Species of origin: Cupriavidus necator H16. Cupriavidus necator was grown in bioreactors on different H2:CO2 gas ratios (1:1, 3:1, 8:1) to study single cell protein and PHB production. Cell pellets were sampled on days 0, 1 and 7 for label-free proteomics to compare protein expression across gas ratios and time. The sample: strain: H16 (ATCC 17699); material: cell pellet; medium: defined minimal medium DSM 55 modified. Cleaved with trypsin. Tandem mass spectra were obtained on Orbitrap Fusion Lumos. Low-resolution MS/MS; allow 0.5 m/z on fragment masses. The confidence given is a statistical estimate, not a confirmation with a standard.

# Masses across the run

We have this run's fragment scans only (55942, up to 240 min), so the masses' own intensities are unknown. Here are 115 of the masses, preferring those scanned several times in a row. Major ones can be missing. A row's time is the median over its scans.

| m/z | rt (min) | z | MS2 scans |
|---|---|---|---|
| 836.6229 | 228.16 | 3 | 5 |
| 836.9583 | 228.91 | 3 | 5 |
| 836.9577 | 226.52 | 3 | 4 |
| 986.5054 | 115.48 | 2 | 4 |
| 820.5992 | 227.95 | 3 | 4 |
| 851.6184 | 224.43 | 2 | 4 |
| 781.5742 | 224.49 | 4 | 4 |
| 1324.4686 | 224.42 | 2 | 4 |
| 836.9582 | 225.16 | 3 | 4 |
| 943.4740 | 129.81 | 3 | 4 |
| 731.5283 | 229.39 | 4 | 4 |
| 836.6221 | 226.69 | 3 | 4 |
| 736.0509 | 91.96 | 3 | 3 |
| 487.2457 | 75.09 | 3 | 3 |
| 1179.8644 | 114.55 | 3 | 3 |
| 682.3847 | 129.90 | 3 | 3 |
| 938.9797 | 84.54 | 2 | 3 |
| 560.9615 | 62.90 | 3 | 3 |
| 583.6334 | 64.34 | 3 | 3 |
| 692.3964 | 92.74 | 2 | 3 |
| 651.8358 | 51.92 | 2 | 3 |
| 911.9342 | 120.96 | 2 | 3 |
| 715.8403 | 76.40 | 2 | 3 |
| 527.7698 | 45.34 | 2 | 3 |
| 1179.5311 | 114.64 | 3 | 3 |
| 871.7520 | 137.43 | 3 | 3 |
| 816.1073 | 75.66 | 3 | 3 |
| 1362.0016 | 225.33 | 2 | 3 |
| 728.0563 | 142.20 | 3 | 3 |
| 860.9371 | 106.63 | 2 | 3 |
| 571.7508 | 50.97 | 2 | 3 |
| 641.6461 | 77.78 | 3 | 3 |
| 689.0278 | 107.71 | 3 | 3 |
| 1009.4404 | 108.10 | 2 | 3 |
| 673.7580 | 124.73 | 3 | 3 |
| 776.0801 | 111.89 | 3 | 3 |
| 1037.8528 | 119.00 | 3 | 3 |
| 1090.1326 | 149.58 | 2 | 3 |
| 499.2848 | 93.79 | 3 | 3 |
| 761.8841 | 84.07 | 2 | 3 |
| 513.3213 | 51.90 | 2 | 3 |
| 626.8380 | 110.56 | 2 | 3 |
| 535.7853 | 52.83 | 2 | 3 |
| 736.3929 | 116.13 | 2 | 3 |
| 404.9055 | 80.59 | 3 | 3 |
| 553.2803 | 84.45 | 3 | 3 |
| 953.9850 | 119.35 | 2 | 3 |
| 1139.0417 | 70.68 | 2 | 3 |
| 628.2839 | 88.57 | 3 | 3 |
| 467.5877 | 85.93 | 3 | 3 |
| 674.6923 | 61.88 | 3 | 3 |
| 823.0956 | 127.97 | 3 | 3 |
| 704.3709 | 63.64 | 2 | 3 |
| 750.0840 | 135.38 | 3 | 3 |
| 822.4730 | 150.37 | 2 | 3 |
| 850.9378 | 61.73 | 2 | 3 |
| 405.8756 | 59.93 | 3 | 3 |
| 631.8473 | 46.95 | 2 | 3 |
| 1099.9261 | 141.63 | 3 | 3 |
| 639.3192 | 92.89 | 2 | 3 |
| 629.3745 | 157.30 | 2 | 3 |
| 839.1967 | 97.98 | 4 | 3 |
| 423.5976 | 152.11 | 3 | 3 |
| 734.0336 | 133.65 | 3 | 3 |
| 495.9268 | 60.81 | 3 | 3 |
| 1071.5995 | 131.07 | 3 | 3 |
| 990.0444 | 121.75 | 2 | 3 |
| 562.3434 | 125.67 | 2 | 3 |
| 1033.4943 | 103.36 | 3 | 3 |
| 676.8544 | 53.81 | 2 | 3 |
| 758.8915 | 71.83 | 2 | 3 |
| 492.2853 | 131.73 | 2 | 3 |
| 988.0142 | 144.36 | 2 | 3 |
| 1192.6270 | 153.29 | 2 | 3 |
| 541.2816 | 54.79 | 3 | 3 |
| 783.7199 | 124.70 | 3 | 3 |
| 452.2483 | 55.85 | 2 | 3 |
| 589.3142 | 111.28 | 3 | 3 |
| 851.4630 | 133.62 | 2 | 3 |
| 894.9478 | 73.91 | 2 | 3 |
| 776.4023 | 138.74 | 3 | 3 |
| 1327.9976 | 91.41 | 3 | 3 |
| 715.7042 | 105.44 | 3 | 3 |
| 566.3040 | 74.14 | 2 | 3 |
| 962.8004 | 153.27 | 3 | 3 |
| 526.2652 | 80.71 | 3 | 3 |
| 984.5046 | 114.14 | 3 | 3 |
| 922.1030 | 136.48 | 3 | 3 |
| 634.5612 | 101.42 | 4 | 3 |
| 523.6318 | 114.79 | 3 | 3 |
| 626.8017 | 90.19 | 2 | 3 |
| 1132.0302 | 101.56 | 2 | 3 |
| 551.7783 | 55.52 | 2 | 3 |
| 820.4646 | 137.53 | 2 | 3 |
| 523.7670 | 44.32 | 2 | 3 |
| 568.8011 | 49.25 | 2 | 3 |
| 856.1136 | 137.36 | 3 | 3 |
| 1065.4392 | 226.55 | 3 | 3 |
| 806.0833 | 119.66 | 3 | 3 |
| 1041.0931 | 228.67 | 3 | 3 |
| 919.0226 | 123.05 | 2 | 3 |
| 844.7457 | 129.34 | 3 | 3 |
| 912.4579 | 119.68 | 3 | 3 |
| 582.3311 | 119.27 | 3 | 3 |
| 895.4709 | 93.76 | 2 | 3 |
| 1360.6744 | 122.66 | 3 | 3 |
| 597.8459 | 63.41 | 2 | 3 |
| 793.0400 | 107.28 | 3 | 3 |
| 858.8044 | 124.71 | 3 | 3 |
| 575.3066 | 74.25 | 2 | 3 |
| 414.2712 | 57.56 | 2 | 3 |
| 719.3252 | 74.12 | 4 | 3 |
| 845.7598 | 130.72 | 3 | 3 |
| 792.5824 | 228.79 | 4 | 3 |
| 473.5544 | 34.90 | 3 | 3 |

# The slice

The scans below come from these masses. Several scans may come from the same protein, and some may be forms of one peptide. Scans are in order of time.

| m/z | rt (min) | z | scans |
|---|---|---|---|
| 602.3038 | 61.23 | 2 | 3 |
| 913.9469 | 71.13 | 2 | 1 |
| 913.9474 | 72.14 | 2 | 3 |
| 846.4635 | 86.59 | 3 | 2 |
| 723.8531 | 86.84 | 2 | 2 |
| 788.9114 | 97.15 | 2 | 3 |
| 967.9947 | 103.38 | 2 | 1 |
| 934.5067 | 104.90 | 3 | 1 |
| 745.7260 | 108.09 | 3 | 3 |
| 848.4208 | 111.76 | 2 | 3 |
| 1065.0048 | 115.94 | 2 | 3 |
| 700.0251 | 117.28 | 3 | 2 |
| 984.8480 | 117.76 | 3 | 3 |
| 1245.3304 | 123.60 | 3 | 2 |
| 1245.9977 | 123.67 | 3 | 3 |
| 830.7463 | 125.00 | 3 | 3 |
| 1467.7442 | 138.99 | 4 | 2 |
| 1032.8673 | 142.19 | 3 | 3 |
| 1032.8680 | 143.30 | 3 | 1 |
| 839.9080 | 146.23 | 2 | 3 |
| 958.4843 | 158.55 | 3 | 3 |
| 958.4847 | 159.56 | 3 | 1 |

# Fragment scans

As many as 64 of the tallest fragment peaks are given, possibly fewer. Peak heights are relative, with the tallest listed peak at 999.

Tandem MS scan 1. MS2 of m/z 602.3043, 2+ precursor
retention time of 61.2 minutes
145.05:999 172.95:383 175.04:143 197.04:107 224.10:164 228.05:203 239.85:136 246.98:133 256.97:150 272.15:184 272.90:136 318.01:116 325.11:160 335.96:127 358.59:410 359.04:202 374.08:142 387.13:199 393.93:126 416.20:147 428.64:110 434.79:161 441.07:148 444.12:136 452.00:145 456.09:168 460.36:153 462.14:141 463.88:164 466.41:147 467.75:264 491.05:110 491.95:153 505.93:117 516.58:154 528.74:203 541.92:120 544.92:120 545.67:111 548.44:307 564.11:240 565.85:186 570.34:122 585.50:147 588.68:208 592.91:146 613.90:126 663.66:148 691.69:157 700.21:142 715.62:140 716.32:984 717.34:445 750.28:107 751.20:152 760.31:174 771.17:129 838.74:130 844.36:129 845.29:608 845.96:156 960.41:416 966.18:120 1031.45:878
Leading candidate: TAADEPYLAPR
Est. probability: 0.99
Protein: Hypothetical membrane associated protein (H16_A0454, Q0KEG7)
Peak identities: a2 (145.05) | y6 (716.32) | y9 (1031.45) | y7 (845.29) | y6 iso1 (717.34) | y8 (960.41) | y6^2+ (358.59) | b2 (172.95) | b4 (359.04) | y2 (272.15) | y4 (456.09) | y3-18 (325.11) | y1 (175.04)

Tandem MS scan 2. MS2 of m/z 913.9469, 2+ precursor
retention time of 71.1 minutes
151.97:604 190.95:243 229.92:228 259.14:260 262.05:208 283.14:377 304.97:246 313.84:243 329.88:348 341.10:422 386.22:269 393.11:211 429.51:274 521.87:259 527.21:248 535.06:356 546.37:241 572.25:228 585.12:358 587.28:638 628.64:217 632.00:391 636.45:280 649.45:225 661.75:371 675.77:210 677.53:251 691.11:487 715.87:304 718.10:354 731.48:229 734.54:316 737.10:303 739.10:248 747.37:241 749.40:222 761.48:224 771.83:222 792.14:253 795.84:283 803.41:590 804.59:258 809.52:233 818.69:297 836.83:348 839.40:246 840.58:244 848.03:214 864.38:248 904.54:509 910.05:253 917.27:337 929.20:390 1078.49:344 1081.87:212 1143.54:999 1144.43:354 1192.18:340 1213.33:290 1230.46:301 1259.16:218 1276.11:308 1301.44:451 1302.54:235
Leading candidate: PNENAASPESQDLVISR
Est. probability: 0.90
Protein: Polyketide cyclase (H16_B0857, Q0K2X5)
Peak identities: y10 (1143.54) | y5 (587.28) | parent-18^2+ (904.54) | y12 (1301.44) | b3 (341.10) | y10 iso1 (1144.43) | y8 (917.27) | y11 (1230.46) | y12 iso1 (1302.54) | y10^2+ (572.25) | y2 (262.05)

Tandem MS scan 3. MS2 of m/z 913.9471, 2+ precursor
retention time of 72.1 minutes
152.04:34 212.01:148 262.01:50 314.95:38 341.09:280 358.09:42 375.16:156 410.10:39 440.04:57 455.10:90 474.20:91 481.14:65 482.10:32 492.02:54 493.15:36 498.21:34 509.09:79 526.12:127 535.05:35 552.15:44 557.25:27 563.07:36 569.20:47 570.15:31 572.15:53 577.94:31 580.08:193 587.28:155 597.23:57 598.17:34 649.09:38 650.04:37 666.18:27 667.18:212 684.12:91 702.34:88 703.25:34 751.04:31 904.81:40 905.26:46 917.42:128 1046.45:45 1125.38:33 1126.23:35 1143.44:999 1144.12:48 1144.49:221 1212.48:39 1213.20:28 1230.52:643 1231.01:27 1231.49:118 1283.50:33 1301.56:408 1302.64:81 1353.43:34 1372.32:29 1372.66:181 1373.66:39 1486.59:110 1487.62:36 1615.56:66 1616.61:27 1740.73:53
Same precursor as scan 2. Recurring here: that scan's b3, y2, y5, y8, y10, y10^2+, y11 and y12.
Leading candidate: PNENAASPESQDLVISR
Est. probability: 0.99
Protein: Polyketide cyclase (H16_B0857, Q0K2X5)
Peak identities: y10 (1143.44) | y11 (1230.52) | y12 (1301.56) | b3 (341.09) | b7-17 (667.18) | b6-17 (580.08) | y13 (1372.66) | y3 (375.16) | y5 (587.28) | b2 (212.01) | y8 (917.42) | b5 (526.12) | y14 (1486.59) | y4 (474.20) | b7 (684.12) | b4 (455.10) | y6 (702.34) | y12 iso1 (1302.64) | b5-17 (509.09) | y15 (1615.56) | b6 (597.23) | y10^2+ (572.15) | y2 (262.01) | y9 (1046.45) | y3-17 (358.09) | parent-18^2+ (904.81) | y13 iso1 (1373.66) | y14 iso1 (1487.62) | y6 iso1 (703.25) | a5 (498.21) | b13 (1353.43) | y12-18 (1283.50) | b11 (1125.38) | b7-18 (666.18) | y15 iso1 (1616.61)

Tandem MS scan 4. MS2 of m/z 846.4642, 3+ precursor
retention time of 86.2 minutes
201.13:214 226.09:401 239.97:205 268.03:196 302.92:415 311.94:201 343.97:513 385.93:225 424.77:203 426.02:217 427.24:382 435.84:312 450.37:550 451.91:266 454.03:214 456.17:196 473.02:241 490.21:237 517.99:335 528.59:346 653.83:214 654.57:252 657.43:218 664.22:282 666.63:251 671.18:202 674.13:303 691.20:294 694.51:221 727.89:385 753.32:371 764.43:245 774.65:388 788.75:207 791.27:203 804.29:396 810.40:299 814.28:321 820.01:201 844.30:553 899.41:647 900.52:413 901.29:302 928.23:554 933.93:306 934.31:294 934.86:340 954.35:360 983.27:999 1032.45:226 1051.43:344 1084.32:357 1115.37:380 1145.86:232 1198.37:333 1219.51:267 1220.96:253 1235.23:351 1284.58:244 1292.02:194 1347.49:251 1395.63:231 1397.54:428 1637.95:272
Leading candidate: VTGQSVVVENKPGGATIPATQDVIR with an M+1 precursor
Est. probability: 0.90
Protein: Probable extra-cytoplasmic solute receptor (H16_A2162, Q0K9R2)
Peak identities: y19^2+ (983.27) | y8 or b9 (899.41) | y8^2+ or b9^2+ (450.37) | b20^2+ (954.35) | y18^2+ (933.93) | b17-18^2+ or y16-18^2+ (810.40) | y16 or b17 (1637.95) | y24^2+ (1219.51) | b5 (473.02) | y14 (1395.63) | y20^2+ (1032.45) | b8^2+ or b4 (385.93) | b2 (201.13) | b7 (671.18) | b5-17 (456.17)

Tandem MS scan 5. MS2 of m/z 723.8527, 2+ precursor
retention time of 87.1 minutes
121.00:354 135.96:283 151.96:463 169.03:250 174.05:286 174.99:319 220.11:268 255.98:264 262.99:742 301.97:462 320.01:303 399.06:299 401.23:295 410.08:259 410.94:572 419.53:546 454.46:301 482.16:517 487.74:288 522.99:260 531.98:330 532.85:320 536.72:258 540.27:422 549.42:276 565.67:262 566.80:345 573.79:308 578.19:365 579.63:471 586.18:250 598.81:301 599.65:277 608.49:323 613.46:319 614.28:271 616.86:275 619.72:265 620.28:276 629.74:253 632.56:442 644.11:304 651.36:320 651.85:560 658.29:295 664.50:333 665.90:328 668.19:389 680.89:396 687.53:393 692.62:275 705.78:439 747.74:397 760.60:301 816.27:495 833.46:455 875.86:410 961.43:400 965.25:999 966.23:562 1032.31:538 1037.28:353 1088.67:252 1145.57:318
Leading candidate: no peptide assigned

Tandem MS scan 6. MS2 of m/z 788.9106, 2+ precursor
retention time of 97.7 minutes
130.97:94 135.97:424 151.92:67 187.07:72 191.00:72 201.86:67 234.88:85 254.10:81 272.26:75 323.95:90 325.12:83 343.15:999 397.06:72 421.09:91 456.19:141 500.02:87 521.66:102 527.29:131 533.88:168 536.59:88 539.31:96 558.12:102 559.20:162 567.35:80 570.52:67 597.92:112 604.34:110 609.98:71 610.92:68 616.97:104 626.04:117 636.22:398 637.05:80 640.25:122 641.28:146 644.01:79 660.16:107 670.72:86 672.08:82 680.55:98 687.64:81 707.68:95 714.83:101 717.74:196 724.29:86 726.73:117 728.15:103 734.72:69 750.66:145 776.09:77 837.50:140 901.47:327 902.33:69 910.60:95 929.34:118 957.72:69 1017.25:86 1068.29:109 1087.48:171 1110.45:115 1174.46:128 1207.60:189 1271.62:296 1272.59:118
Leading candidate: AAYPSSVLM(+15.99)NAIPAR
Est. probability: 0.99
Protein: Histidinol dehydrogenase (hisD, Q0K687)
Peak identities: y3 (343.15) | Y immonium (135.97) | y12^2+ (636.22) | y8 (901.47) | y12 (1271.62) | y13^2+ (717.74) | y10 (1087.48) | b6-18 (559.20) | y6 (641.28) | y4 (456.19) | y5 (527.29) | y11 (1174.46) | y12 iso1 (1272.59) | y8 iso1 (902.33)

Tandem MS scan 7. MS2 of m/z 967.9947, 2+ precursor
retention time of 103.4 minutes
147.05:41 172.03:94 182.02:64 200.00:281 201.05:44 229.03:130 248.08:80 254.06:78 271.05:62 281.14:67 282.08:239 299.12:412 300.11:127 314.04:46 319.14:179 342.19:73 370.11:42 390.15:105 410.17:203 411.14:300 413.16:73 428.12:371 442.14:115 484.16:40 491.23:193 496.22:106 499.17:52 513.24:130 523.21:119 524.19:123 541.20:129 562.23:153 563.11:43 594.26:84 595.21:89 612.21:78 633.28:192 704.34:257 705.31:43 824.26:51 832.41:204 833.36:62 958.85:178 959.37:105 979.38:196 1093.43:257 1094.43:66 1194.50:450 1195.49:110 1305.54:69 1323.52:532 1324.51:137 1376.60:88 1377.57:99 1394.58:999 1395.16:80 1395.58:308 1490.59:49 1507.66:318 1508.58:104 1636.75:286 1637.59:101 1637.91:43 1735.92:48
Leading candidate: QAVEIAETNFQAAATAATK
Est. probability: 0.99
Protein: Phasin (phaP1, Q0KBV4)
Peak identities: y14 (1394.58) | y13 (1323.52) | y12 (1194.50) | b3 (299.12) | b4 (428.12) | y15 (1507.66) | b4-17 (411.14) | y16 (1636.75) | b2 (200.00) | y8 (704.34) | y11 (1093.43) | b3-17 (282.08) | y9 (832.41) | b4-18 (410.17) | y10 (979.38) | y5 (491.23) | y7 (633.28) | y3 (319.14) | parent-18^2+ (958.85) | y6 (562.23) | y13 iso1 (1324.51) | a5 (513.24) | b5 (541.20) | b5-17 (524.19) | b5-18 (523.21) | y12 iso1 (1195.49) | y4 (390.15) | y15 iso1 (1508.58) | y16 iso1 (1637.59) | y14-17 (1377.57) | a2 (172.03) | b6-17 (595.21) | y14-18 (1376.60) | b6-18 (594.26) | y2 (248.08) | b6 (612.21) | y13-18 (1305.54) | b3-18 (281.14) | y11 iso1 (1094.43) | b2-18 (182.02) | y9 iso1 (833.36) | a3 (271.05) | b8-18 (824.26) | y15-17 (1490.59) | y17 (1735.92) | y6 iso1 (563.11) | y8 iso1 (705.31) | y1 (147.05)

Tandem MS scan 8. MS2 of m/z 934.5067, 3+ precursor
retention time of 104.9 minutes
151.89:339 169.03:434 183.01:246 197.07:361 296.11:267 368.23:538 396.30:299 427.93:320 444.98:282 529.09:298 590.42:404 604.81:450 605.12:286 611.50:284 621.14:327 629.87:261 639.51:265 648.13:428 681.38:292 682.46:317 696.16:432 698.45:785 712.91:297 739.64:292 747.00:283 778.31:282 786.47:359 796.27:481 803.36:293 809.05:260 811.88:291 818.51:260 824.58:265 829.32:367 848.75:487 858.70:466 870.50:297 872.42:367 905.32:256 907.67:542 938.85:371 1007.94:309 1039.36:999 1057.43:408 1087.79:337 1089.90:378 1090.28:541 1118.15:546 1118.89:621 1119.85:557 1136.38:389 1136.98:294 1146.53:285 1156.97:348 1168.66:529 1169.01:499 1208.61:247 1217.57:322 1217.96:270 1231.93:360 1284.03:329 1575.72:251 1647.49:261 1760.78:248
Leading candidate: AVPVVVGTPTAISTAAAPM(+15.99)SLPASTYRR with an M+1 precursor
Est. probability: 0.85
Protein: DUF4382 domain-containing protein (H16_A0057, Q0KFL2)
Peak identities: y20^2+ (1039.36) | y22^2+ (1118.89) | y21^2+ (1090.28) | y16^2+ (848.75) | y24^2+ (1217.57) | y5 (682.46) | y17^2+ (905.32) | y24-18^2+ (1208.61)

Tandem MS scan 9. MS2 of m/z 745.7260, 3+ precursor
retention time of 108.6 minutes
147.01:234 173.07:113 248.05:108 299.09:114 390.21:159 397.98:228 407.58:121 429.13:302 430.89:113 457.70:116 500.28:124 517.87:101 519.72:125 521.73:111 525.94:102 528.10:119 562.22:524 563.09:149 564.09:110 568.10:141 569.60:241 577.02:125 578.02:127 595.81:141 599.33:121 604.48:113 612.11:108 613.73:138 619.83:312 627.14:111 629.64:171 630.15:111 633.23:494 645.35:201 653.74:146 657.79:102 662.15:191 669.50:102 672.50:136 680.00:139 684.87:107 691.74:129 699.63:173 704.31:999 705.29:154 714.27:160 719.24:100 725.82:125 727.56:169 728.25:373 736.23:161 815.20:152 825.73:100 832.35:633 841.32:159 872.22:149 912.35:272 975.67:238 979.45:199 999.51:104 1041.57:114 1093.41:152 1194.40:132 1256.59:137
Against scan 7, this peptide measures about 300.18 Da heavier. Recurring here: that scan's y4, y6, y7, y8, y9, y10, y11 and y12. Moved by the same mass: that scan's b2 to 500.28 (b5 here), b3 to 599.33 (b6 here), b4 to 728.25 (b7 here), b5 to 841.32 (b8 here), b6 to 912.35 (b9 here).
Leading candidate: ATKQAVEIAETNFQAAATAATK
Est. probability: 0.99
Protein: Phasin (phaP1, Q0KBV4)
Peak identities: y8 (704.31) | y9 (832.35) | y6 (562.22) | y7 (633.23) | b7 (728.25) | b12-18^2+ (619.83) | b4 (429.13) | b9 (912.35) | y1 (147.01) | y10 (979.45) | y13^2+ (662.15) | y4 (390.21) | b8 (841.32) | y8 iso1 (705.29) | y11 (1093.41) | y6 iso1 (563.09) | b12 (1256.59) | y12 (1194.40) | b5 (500.28) | b6 (599.33) | b10 (1041.57) | b2 (173.07) | y2 (248.05)

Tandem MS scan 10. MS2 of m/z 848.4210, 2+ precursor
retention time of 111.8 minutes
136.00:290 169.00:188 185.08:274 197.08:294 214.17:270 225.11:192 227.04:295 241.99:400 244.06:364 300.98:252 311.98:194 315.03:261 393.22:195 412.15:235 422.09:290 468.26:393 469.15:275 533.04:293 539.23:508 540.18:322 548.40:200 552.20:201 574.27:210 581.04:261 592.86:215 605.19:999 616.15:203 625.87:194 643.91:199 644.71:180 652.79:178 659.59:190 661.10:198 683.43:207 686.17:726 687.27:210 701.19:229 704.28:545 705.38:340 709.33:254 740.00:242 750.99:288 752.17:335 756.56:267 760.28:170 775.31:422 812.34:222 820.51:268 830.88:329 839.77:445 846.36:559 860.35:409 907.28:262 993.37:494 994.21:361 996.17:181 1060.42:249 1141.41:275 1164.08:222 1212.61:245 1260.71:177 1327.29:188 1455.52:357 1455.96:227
Leading candidate: QIQDAFFAAVGGTNEK
Est. probability: 0.90
Protein: Branched-chain-amino-acid aminotransferase (ilvE, Q0KE61)
Peak identities: y6 (605.19) | b6-17 or y7-18 (686.17) | y9 (846.36) | y7 (704.28) | b5-17 (539.23) | y10 (993.37) | parent-18^2+ (839.77) | y8 (775.31) | b2 (241.99) | y10 iso1 (994.21) | a2 (214.17) | b2-17 (225.11)

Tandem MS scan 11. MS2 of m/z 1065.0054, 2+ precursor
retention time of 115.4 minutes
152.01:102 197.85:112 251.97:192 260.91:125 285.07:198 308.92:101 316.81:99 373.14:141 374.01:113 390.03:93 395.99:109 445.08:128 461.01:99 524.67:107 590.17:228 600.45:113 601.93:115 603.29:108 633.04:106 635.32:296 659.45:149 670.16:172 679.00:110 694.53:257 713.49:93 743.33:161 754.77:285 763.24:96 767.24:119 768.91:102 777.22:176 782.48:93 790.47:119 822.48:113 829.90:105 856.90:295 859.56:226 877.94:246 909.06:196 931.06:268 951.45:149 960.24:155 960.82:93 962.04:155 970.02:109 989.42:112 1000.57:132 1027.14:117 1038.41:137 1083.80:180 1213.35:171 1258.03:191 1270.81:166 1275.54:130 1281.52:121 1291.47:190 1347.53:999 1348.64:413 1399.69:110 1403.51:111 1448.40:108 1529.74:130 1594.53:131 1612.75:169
Leading candidate: IFQM(+15.99)VM(+15.99)PFDEATLEAAQR
Est. probability: 0.90
Protein: Branched-chain-amino-acid aminotransferase (ilvE, Q0KE61)
Peak identities: y12 (1347.53) | y12 iso1 (1348.64) | b5 (635.32) | y8 (859.56) | y4 (445.08) | b6 (782.48)

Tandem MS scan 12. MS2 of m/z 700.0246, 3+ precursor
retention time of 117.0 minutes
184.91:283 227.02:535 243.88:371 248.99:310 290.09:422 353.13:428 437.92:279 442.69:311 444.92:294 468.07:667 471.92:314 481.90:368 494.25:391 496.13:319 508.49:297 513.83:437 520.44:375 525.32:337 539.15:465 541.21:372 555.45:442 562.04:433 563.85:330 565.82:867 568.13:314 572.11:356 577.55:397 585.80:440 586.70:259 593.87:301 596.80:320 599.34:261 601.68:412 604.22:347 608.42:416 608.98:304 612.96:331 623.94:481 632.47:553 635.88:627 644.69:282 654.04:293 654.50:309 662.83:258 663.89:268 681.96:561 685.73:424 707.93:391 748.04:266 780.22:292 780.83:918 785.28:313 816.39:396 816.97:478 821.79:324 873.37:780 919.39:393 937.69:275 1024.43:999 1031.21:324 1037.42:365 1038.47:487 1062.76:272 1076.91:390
Leading candidate: (-17.03)-QIQDAFFAAVGGTNEKYKK
Est. probability: 0.90
Protein: Branched-chain-amino-acid aminotransferase (ilvE, Q0KE61)
Peak identities: y9 (1024.43) | y14^2+ (780.83) | y16^2+ (873.37) | b4 (468.07) | b5 (539.15) | b3 (353.13) | y3 (437.92) | y17^2+ (937.69)

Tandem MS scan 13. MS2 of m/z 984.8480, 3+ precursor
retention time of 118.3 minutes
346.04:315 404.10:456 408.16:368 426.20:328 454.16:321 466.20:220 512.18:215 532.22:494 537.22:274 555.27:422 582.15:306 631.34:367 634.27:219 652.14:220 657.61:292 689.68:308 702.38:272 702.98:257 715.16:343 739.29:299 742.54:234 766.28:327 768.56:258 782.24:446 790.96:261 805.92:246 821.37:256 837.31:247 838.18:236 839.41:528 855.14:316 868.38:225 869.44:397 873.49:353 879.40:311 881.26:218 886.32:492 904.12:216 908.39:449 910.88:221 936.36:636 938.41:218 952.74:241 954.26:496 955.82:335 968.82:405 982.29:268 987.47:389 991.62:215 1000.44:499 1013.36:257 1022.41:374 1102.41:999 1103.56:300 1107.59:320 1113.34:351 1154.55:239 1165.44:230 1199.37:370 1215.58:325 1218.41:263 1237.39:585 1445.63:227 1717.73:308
Leading candidate: GGGAGALANSVVPIGGTEQTLDTPSAVQSGIK
Est. probability: 0.90
Protein: DUF4382 domain-containing protein (H16_A0057, Q0KFL2)
Peak identities: y11 (1102.41) | y20^2+ (1000.44) | b12 (954.26) | y5 (532.22) | y9 (886.32) | y4 (404.10) | b8 (555.27) | b20^2+ (869.44) | y10 (987.47) | y24^2+ (1199.37) | y6 (631.34) | y12 (1215.58) | b11 (855.14) | y11 iso1 (1103.56) | b10-17 (739.29) | b8-18 (537.22) | y7 (702.38) | b11-18 (837.31) | y9-18 (868.38) | b9-17 (652.14) | b7-18 (466.20)

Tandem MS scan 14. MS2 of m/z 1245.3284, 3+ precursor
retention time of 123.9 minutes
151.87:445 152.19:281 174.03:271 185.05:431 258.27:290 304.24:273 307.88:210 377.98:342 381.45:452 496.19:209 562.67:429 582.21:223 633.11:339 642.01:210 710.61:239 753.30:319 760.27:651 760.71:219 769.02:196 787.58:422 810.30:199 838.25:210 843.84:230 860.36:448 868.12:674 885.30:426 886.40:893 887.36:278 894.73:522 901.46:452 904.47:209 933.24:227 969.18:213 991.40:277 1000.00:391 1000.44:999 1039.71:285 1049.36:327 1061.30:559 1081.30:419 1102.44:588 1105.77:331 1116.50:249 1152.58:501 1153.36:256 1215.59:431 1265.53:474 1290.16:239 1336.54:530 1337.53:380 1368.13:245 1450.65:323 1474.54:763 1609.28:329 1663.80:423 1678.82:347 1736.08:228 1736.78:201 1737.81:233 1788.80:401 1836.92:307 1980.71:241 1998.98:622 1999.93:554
Against scan 13, the neutral mass is about 781.44 Da heavier. Shared peaks include scan 13's y9, y11, y12 and y20^2+. Shifted by that mass: scan 13's b8 to 1336.54 (b15 here).
Leading candidate: LVLDANRGGGAGALANSVVPIGGTEQTLDTPSAVQSGIK
Est. probability: 0.90
Protein: DUF4382 domain-containing protein (H16_A0057, Q0KFL2)
Peak identities: y20^2+ (1000.44) | y9 (886.40) | y20 (1998.98) | y11 (1102.44) | y20 iso1 (1999.93) | b15 (1336.54) | b13 (1152.58) | b14 (1265.53) | a2 (185.05) | y12 (1215.59) | y15^2+ (787.58) | b24^2+ (1081.30) | y18 (1788.80) | b15 iso1 (1337.53) | y21^2+ (1049.36) | b16 (1450.65) | y9 iso1 (887.36) | y20-17^2+ or y20-18^2+ (991.40) | b37^2+ (1737.81) | y16^2+ (838.25)

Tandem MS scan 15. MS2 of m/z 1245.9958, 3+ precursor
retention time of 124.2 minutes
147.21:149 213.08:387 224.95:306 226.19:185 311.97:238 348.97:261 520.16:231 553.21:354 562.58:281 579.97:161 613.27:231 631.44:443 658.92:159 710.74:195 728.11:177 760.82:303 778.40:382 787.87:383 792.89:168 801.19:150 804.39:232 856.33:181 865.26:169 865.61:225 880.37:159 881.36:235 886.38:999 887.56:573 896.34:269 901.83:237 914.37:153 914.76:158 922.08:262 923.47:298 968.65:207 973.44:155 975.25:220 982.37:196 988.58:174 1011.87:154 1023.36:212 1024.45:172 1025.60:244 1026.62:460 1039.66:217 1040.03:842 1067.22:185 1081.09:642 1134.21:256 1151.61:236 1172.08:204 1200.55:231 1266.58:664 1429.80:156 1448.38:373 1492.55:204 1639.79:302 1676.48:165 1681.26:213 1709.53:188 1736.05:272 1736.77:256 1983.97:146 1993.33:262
Leading candidate: LVLDANRGGGAGALANSVVPIGGTEQTLDTPSAVQSGIK with an M+2 precursor
Est. probability: 0.65
Protein: DUF4382 domain-containing protein (H16_A0057, Q0KFL2), if the peptide is right
Peak identities: y9 (886.38) | b24^2+ (1081.09) | y9 iso1 (887.56) | y6 (631.44) | b2 (213.08) | y15^2+ (787.87) | y31^2+ (1448.38) | b19 (1736.05) | b9 (896.34) | y6-18 (613.27) | b26-18^2+ (1200.55) | b36^2+ (1709.53) | y13^2+ (658.92) | b21^2+ (973.44) | y1 (147.21)

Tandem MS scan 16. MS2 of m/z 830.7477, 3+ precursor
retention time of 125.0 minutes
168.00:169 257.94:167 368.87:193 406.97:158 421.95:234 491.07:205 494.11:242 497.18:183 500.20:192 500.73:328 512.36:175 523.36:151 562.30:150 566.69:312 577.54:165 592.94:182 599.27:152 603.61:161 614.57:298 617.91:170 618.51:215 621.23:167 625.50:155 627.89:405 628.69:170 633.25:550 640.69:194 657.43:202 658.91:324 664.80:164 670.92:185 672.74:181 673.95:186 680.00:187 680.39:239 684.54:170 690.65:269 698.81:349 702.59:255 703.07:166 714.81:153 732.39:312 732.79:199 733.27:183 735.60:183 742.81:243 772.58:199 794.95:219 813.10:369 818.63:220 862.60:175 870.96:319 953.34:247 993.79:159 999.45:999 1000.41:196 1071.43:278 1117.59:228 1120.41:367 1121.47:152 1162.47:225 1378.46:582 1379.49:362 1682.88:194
Leading candidate: DAAEKIDVDYEELPAVVSAADAAK
Est. probability: 0.90
Protein: Aerobic-type carbon monoxide dehydrogenase homolog, large subunit (coxL1, Q0KEI3)
Peak identities: y11 (999.45) | b12 (1378.46) | y7 (633.25) | b10 (1120.41) | b12 iso1 (1379.49) | y11^2+ (500.73) | b16-18^2+ (870.96) | y8 (732.39) | b8^2+ (421.95) | b14^2+ (794.95) | y11 iso1 (1000.41) | b5-18 (497.18) | b3 or b5^2+ (257.94) | y13^2+ (621.23) | b11^2+ (625.50) | b10 iso1 (1121.47)

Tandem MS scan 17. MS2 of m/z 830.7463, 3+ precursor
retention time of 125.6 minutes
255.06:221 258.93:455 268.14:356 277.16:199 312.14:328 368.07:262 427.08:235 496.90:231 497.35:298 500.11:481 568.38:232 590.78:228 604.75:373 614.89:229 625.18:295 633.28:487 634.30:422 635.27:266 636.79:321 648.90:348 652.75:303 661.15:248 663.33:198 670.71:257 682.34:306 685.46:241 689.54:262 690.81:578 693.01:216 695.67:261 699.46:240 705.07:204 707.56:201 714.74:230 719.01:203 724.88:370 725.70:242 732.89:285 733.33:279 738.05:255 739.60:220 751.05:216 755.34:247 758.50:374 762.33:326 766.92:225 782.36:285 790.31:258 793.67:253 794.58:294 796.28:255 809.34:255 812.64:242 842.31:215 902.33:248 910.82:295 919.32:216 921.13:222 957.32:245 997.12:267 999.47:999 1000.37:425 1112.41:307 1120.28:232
The same precursor as scan 16. Recurring here: scan 16's b10, b11^2+, y7 and y11.
Leading candidate: DAAEKIDVDYEELPAVVSAADAAK
Est. probability: 0.90
Protein: Aerobic-type carbon monoxide dehydrogenase homolog, large subunit (coxL1, Q0KEI3)
Peak identities: y11 (999.47) | y7 (633.28) | y11 iso1 (1000.37) | y12 (1112.41) | b11^2+ (625.18) | y10 (902.33) | b9 (957.32) | b10 (1120.28) | b8 (842.31)

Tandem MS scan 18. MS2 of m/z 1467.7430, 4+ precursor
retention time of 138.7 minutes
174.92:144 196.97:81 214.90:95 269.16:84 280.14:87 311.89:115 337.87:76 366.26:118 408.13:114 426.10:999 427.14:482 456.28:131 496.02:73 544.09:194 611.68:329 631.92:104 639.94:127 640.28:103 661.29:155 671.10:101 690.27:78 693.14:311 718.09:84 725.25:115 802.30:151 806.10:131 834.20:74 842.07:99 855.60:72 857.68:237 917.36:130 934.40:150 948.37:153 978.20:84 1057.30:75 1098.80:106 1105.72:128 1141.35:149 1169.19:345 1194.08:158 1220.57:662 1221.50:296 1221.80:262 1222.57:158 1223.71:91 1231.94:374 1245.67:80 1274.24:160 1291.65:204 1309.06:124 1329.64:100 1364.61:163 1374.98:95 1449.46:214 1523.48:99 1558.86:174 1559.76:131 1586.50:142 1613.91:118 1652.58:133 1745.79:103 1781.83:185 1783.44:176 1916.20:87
Leading candidate: unassigned

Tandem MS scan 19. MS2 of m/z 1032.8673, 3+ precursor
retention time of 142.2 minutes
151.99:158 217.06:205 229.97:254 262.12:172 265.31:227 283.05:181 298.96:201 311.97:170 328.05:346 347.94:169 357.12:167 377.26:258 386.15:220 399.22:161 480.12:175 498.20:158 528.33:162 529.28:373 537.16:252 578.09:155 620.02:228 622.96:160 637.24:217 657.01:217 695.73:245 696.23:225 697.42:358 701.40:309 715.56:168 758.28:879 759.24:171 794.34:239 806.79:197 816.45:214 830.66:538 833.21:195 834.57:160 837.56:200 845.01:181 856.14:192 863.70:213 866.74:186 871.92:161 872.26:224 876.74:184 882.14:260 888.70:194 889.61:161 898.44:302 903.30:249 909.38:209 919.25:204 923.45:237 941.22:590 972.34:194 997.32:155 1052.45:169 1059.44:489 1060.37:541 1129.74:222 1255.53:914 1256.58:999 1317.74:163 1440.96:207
Leading candidate: EVVVTANPLGSDLNDM(+15.99)VAPVSTLGGDALAVR
Est. probability: 0.90
Protein: Outer membrane receptor, TonB dependent (H16_A0191, Q0KF78)
Peak identities: y13 (1255.53) | y8 (758.28) | y11 (1059.44) | y5 (529.28) | b3 (328.05) | y7 (701.40) | b9 (923.45) | y5^2+ (265.31) | b7-17 (696.23) | y10 (972.34) | y8 iso1 (759.24) | b5 (528.33)

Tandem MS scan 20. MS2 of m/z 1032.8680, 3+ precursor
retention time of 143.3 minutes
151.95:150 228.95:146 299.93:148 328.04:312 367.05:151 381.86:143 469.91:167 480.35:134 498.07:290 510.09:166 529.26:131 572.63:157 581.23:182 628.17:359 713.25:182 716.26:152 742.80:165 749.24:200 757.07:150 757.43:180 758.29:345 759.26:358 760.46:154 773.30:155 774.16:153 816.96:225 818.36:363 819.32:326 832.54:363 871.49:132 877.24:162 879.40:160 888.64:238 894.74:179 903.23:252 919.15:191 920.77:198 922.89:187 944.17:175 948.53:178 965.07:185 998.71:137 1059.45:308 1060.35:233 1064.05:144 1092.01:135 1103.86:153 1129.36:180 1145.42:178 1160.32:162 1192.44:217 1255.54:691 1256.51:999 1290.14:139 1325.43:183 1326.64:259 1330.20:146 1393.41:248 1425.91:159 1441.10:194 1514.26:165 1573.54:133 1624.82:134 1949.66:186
Same precursor as scan 19. The peaks in common include that scan's b3, y5, y8, y11 and y13.
Leading candidate: EVVVTANPLGSDLNDM(+15.99)VAPVSTLGGDALAVR
Est. probability: 0.90
Protein: Outer membrane receptor, TonB dependent (H16_A0191, Q0KF78)
Peak identities: y13 (1255.54) | y13^2+ (628.17) | y8 (758.29) | b3 (328.04) | y11 (1059.45) | y14 (1326.64) | y11 iso1 (1060.35) | y24^2+ (1192.44) | b7 or y15^2+ (713.25) | b6-18 (581.23) | b5-18 (510.09) | b2 (228.95) | y9 (871.49) | y5 (529.26)

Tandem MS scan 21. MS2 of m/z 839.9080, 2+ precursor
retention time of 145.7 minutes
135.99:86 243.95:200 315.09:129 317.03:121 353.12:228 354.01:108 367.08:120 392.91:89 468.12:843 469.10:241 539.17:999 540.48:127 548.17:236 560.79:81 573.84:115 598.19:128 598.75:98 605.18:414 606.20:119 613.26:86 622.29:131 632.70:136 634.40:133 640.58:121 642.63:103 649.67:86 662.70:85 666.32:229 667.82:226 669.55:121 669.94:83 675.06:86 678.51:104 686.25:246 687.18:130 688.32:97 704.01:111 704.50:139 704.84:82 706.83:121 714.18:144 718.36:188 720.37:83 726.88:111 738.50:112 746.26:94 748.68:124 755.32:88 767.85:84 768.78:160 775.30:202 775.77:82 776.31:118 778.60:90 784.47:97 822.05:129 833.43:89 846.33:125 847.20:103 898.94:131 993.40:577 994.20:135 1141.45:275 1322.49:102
Relative to scan 10, the neutral mass is about 17.03 Da lighter. Shared peaks include scan 10's y6, y8, y9 and y10.
Leading candidate: (-17.03)-QIQDAFFAAVGGTNEK
Est. probability: 0.99
Protein: Branched-chain-amino-acid aminotransferase (ilvE, Q0KE61)
Peak identities: b5 (539.17) | b4 (468.12) | y10 (993.40) | y6 (605.18) | b6 (686.25) | b4 iso1 (469.10) | y5 (548.17) | b3 (353.12) | y8 (775.30) | y10 iso1 (994.20) | b6 iso1 (687.18) | y9 (846.33) | y6 iso1 (606.20) | y15^2+ (784.47) | b7 (833.43)

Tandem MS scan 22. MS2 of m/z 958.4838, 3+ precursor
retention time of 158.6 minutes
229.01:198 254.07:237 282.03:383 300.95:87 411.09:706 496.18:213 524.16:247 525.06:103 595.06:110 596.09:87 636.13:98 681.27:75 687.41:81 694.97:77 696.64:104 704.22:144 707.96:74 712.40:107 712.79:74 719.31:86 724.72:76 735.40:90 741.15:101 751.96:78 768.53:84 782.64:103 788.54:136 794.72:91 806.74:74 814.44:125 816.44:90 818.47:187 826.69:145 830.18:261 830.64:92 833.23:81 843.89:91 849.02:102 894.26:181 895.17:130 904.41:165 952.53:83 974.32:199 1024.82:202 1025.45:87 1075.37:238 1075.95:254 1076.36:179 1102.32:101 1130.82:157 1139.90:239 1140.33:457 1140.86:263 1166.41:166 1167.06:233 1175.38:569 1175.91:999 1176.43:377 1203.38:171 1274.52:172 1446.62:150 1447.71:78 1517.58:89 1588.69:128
Leading candidate: (-17.03)-QAVEIAETNFQAAATAATKAAQQASATAR
Est. probability: 0.99
Protein: Phasin (phaP1, Q0KBV4)
Peak identities: b4 (411.09) | y24^2+ (1175.38) | y23^2+ (1140.33) | b3 (282.03) | y18^2+ (830.18) | y22^2+ (1075.95) | b5 (524.16) | a3 (254.07) | a5 (496.18) | y21^2+ (1024.82) | y10 (974.32) | y2-17 (229.01) | y19^2+ (894.26) | y13 (1274.52) | y12 (1203.38) | y15 (1446.62) | y7 (704.22) | y17 (1588.69) | b6 (595.06) | b5 iso1 (525.06) | y17^2+ (794.72) | y16 (1517.58) | parent-18^3+ (952.53) | y15 iso1 (1447.71)

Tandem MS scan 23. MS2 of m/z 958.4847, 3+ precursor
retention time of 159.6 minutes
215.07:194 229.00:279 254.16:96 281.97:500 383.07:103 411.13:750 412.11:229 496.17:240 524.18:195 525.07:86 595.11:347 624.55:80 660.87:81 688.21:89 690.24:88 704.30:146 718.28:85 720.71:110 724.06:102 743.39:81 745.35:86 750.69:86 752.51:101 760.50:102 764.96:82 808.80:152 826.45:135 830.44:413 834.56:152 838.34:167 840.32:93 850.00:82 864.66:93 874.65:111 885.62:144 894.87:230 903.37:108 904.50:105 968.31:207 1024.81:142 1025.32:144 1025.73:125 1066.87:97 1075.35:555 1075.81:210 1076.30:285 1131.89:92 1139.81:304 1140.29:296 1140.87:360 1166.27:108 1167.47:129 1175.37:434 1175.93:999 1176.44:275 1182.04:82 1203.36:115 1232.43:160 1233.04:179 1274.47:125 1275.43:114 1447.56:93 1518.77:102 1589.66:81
The same precursor as scan 22. The peaks in common include scan 22's b3, b4, b5, b6, y7, y12, y13 and y18^2+.
Leading candidate: (-17.03)-QAVEIAETNFQAAATAATKAAQQASATAR
Est. probability: 0.90
Protein: Phasin (phaP1, Q0KBV4)
Peak identities: y24^2+ (1175.93) | b4 (411.13) | y22^2+ (1075.35) | b3 (281.97) | y18^2+ (830.44) | b23-18^2+ or b23-17^2+ (1140.87) | b6 (595.11) | y23^2+ (1139.81) | y2-17 (229.00) | a5 (496.17) | y19^2+ (894.87) | b4 iso1 (412.11) | y20^2+ (968.31) | b5 (524.18) | y25^2+ (1232.43) | y7 (704.30) | y21^2+ (1025.32) | y13 (1274.47) | y12 (1203.36) | y13 iso1 (1275.43) | y9 (903.37) | a4 (383.07) | y23^3+ (760.50) | y15^2+ or b7 (724.06) | a3 (254.16) | b5 iso1 (525.07) | b15^2+ (764.96)

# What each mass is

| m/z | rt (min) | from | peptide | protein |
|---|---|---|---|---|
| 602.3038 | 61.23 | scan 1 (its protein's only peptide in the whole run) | TAADEPYLAPR | Hypothetical membrane associated protein (Q0KEG7) (rests on one peptide) |
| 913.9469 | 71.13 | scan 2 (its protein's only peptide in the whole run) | PNENAASPESQDLVISR | Polyketide cyclase (Q0K2X5) (rests on one peptide) |
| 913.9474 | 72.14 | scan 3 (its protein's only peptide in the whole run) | PNENAASPESQDLVISR | Polyketide cyclase (Q0K2X5) (rests on one peptide) |
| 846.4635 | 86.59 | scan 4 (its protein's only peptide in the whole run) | VTGQSVVVENKPGGATIPATQDVIR with an M+1 precursor | Probable extra-cytoplasmic solute receptor (Q0K9R2) (rests on one peptide) |
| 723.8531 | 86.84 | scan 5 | unknown | - |
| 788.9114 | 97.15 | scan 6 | AAYPSSVLM(+15.99)NAIPAR | hisD |
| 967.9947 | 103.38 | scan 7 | QAVEIAETNFQAAATAATK | phaP1 |
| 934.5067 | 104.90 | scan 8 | AVPVVVGTPTAISTAAAPM(+15.99)SLPASTYRR with an M+1 precursor | DUF4382 domain-containing protein (Q0KFL2) |
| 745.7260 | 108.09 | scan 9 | ATKQAVEIAETNFQAAATAATK | phaP1 |
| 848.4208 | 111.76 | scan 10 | QIQDAFFAAVGGTNEK | ilvE |
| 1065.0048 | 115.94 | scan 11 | IFQM(+15.99)VM(+15.99)PFDEATLEAAQR | ilvE |
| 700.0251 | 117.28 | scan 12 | (-17.03)-QIQDAFFAAVGGTNEKYKK | ilvE |
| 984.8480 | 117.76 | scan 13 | GGGAGALANSVVPIGGTEQTLDTPSAVQSGIK | DUF4382 domain-containing protein (Q0KFL2) |
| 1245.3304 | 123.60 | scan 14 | LVLDANRGGGAGALANSVVPIGGTEQTLDTPSAVQSGIK | DUF4382 domain-containing protein (Q0KFL2) |
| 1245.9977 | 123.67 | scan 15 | LVLDANRGGGAGALANSVVPIGGTEQTLDTPSAVQSGIK with an M+2 precursor (uncertain) | DUF4382 domain-containing protein (Q0KFL2), if the peptide is right |
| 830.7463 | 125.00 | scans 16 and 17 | DAAEKIDVDYEELPAVVSAADAAK | coxL1 |
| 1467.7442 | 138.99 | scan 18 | unknown | - |
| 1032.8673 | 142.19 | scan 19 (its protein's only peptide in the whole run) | EVVVTANPLGSDLNDM(+15.99)VAPVSTLGGDALAVR | Outer membrane receptor, TonB dependent (Q0KF78) (rests on one peptide) |
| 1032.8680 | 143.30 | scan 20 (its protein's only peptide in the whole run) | EVVVTANPLGSDLNDM(+15.99)VAPVSTLGGDALAVR | Outer membrane receptor, TonB dependent (Q0KF78) (rests on one peptide) |
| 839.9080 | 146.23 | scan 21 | (-17.03)-QIQDAFFAAVGGTNEK | ilvE |
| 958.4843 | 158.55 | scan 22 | (-17.03)-QAVEIAETNFQAAATAATKAAQQASATAR | phaP1 |
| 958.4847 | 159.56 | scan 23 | (-17.03)-QAVEIAETNFQAAATAATKAAQQASATAR | phaP1 |

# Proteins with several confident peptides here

- Scans 7, 9, 22 and 23: 3 peptides of Phasin (phaP1, Q0KBV4). These scans cover residues 151-182 of its 192 residues.
- Scans 8, 13 and 14: 3 peptides of DUF4382 domain-containing protein (H16_A0057, Q0KFL2). These scans cover residues 114-152 and 267-294 of its 399 residues. Scan 15 may belong here too.
- Scans 10, 11, 12 and 21: 3 peptides of Branched-chain-amino-acid aminotransferase (ilvE, Q0KE61). These scans cover residues 68-85 and 283-301 of its 306 residues.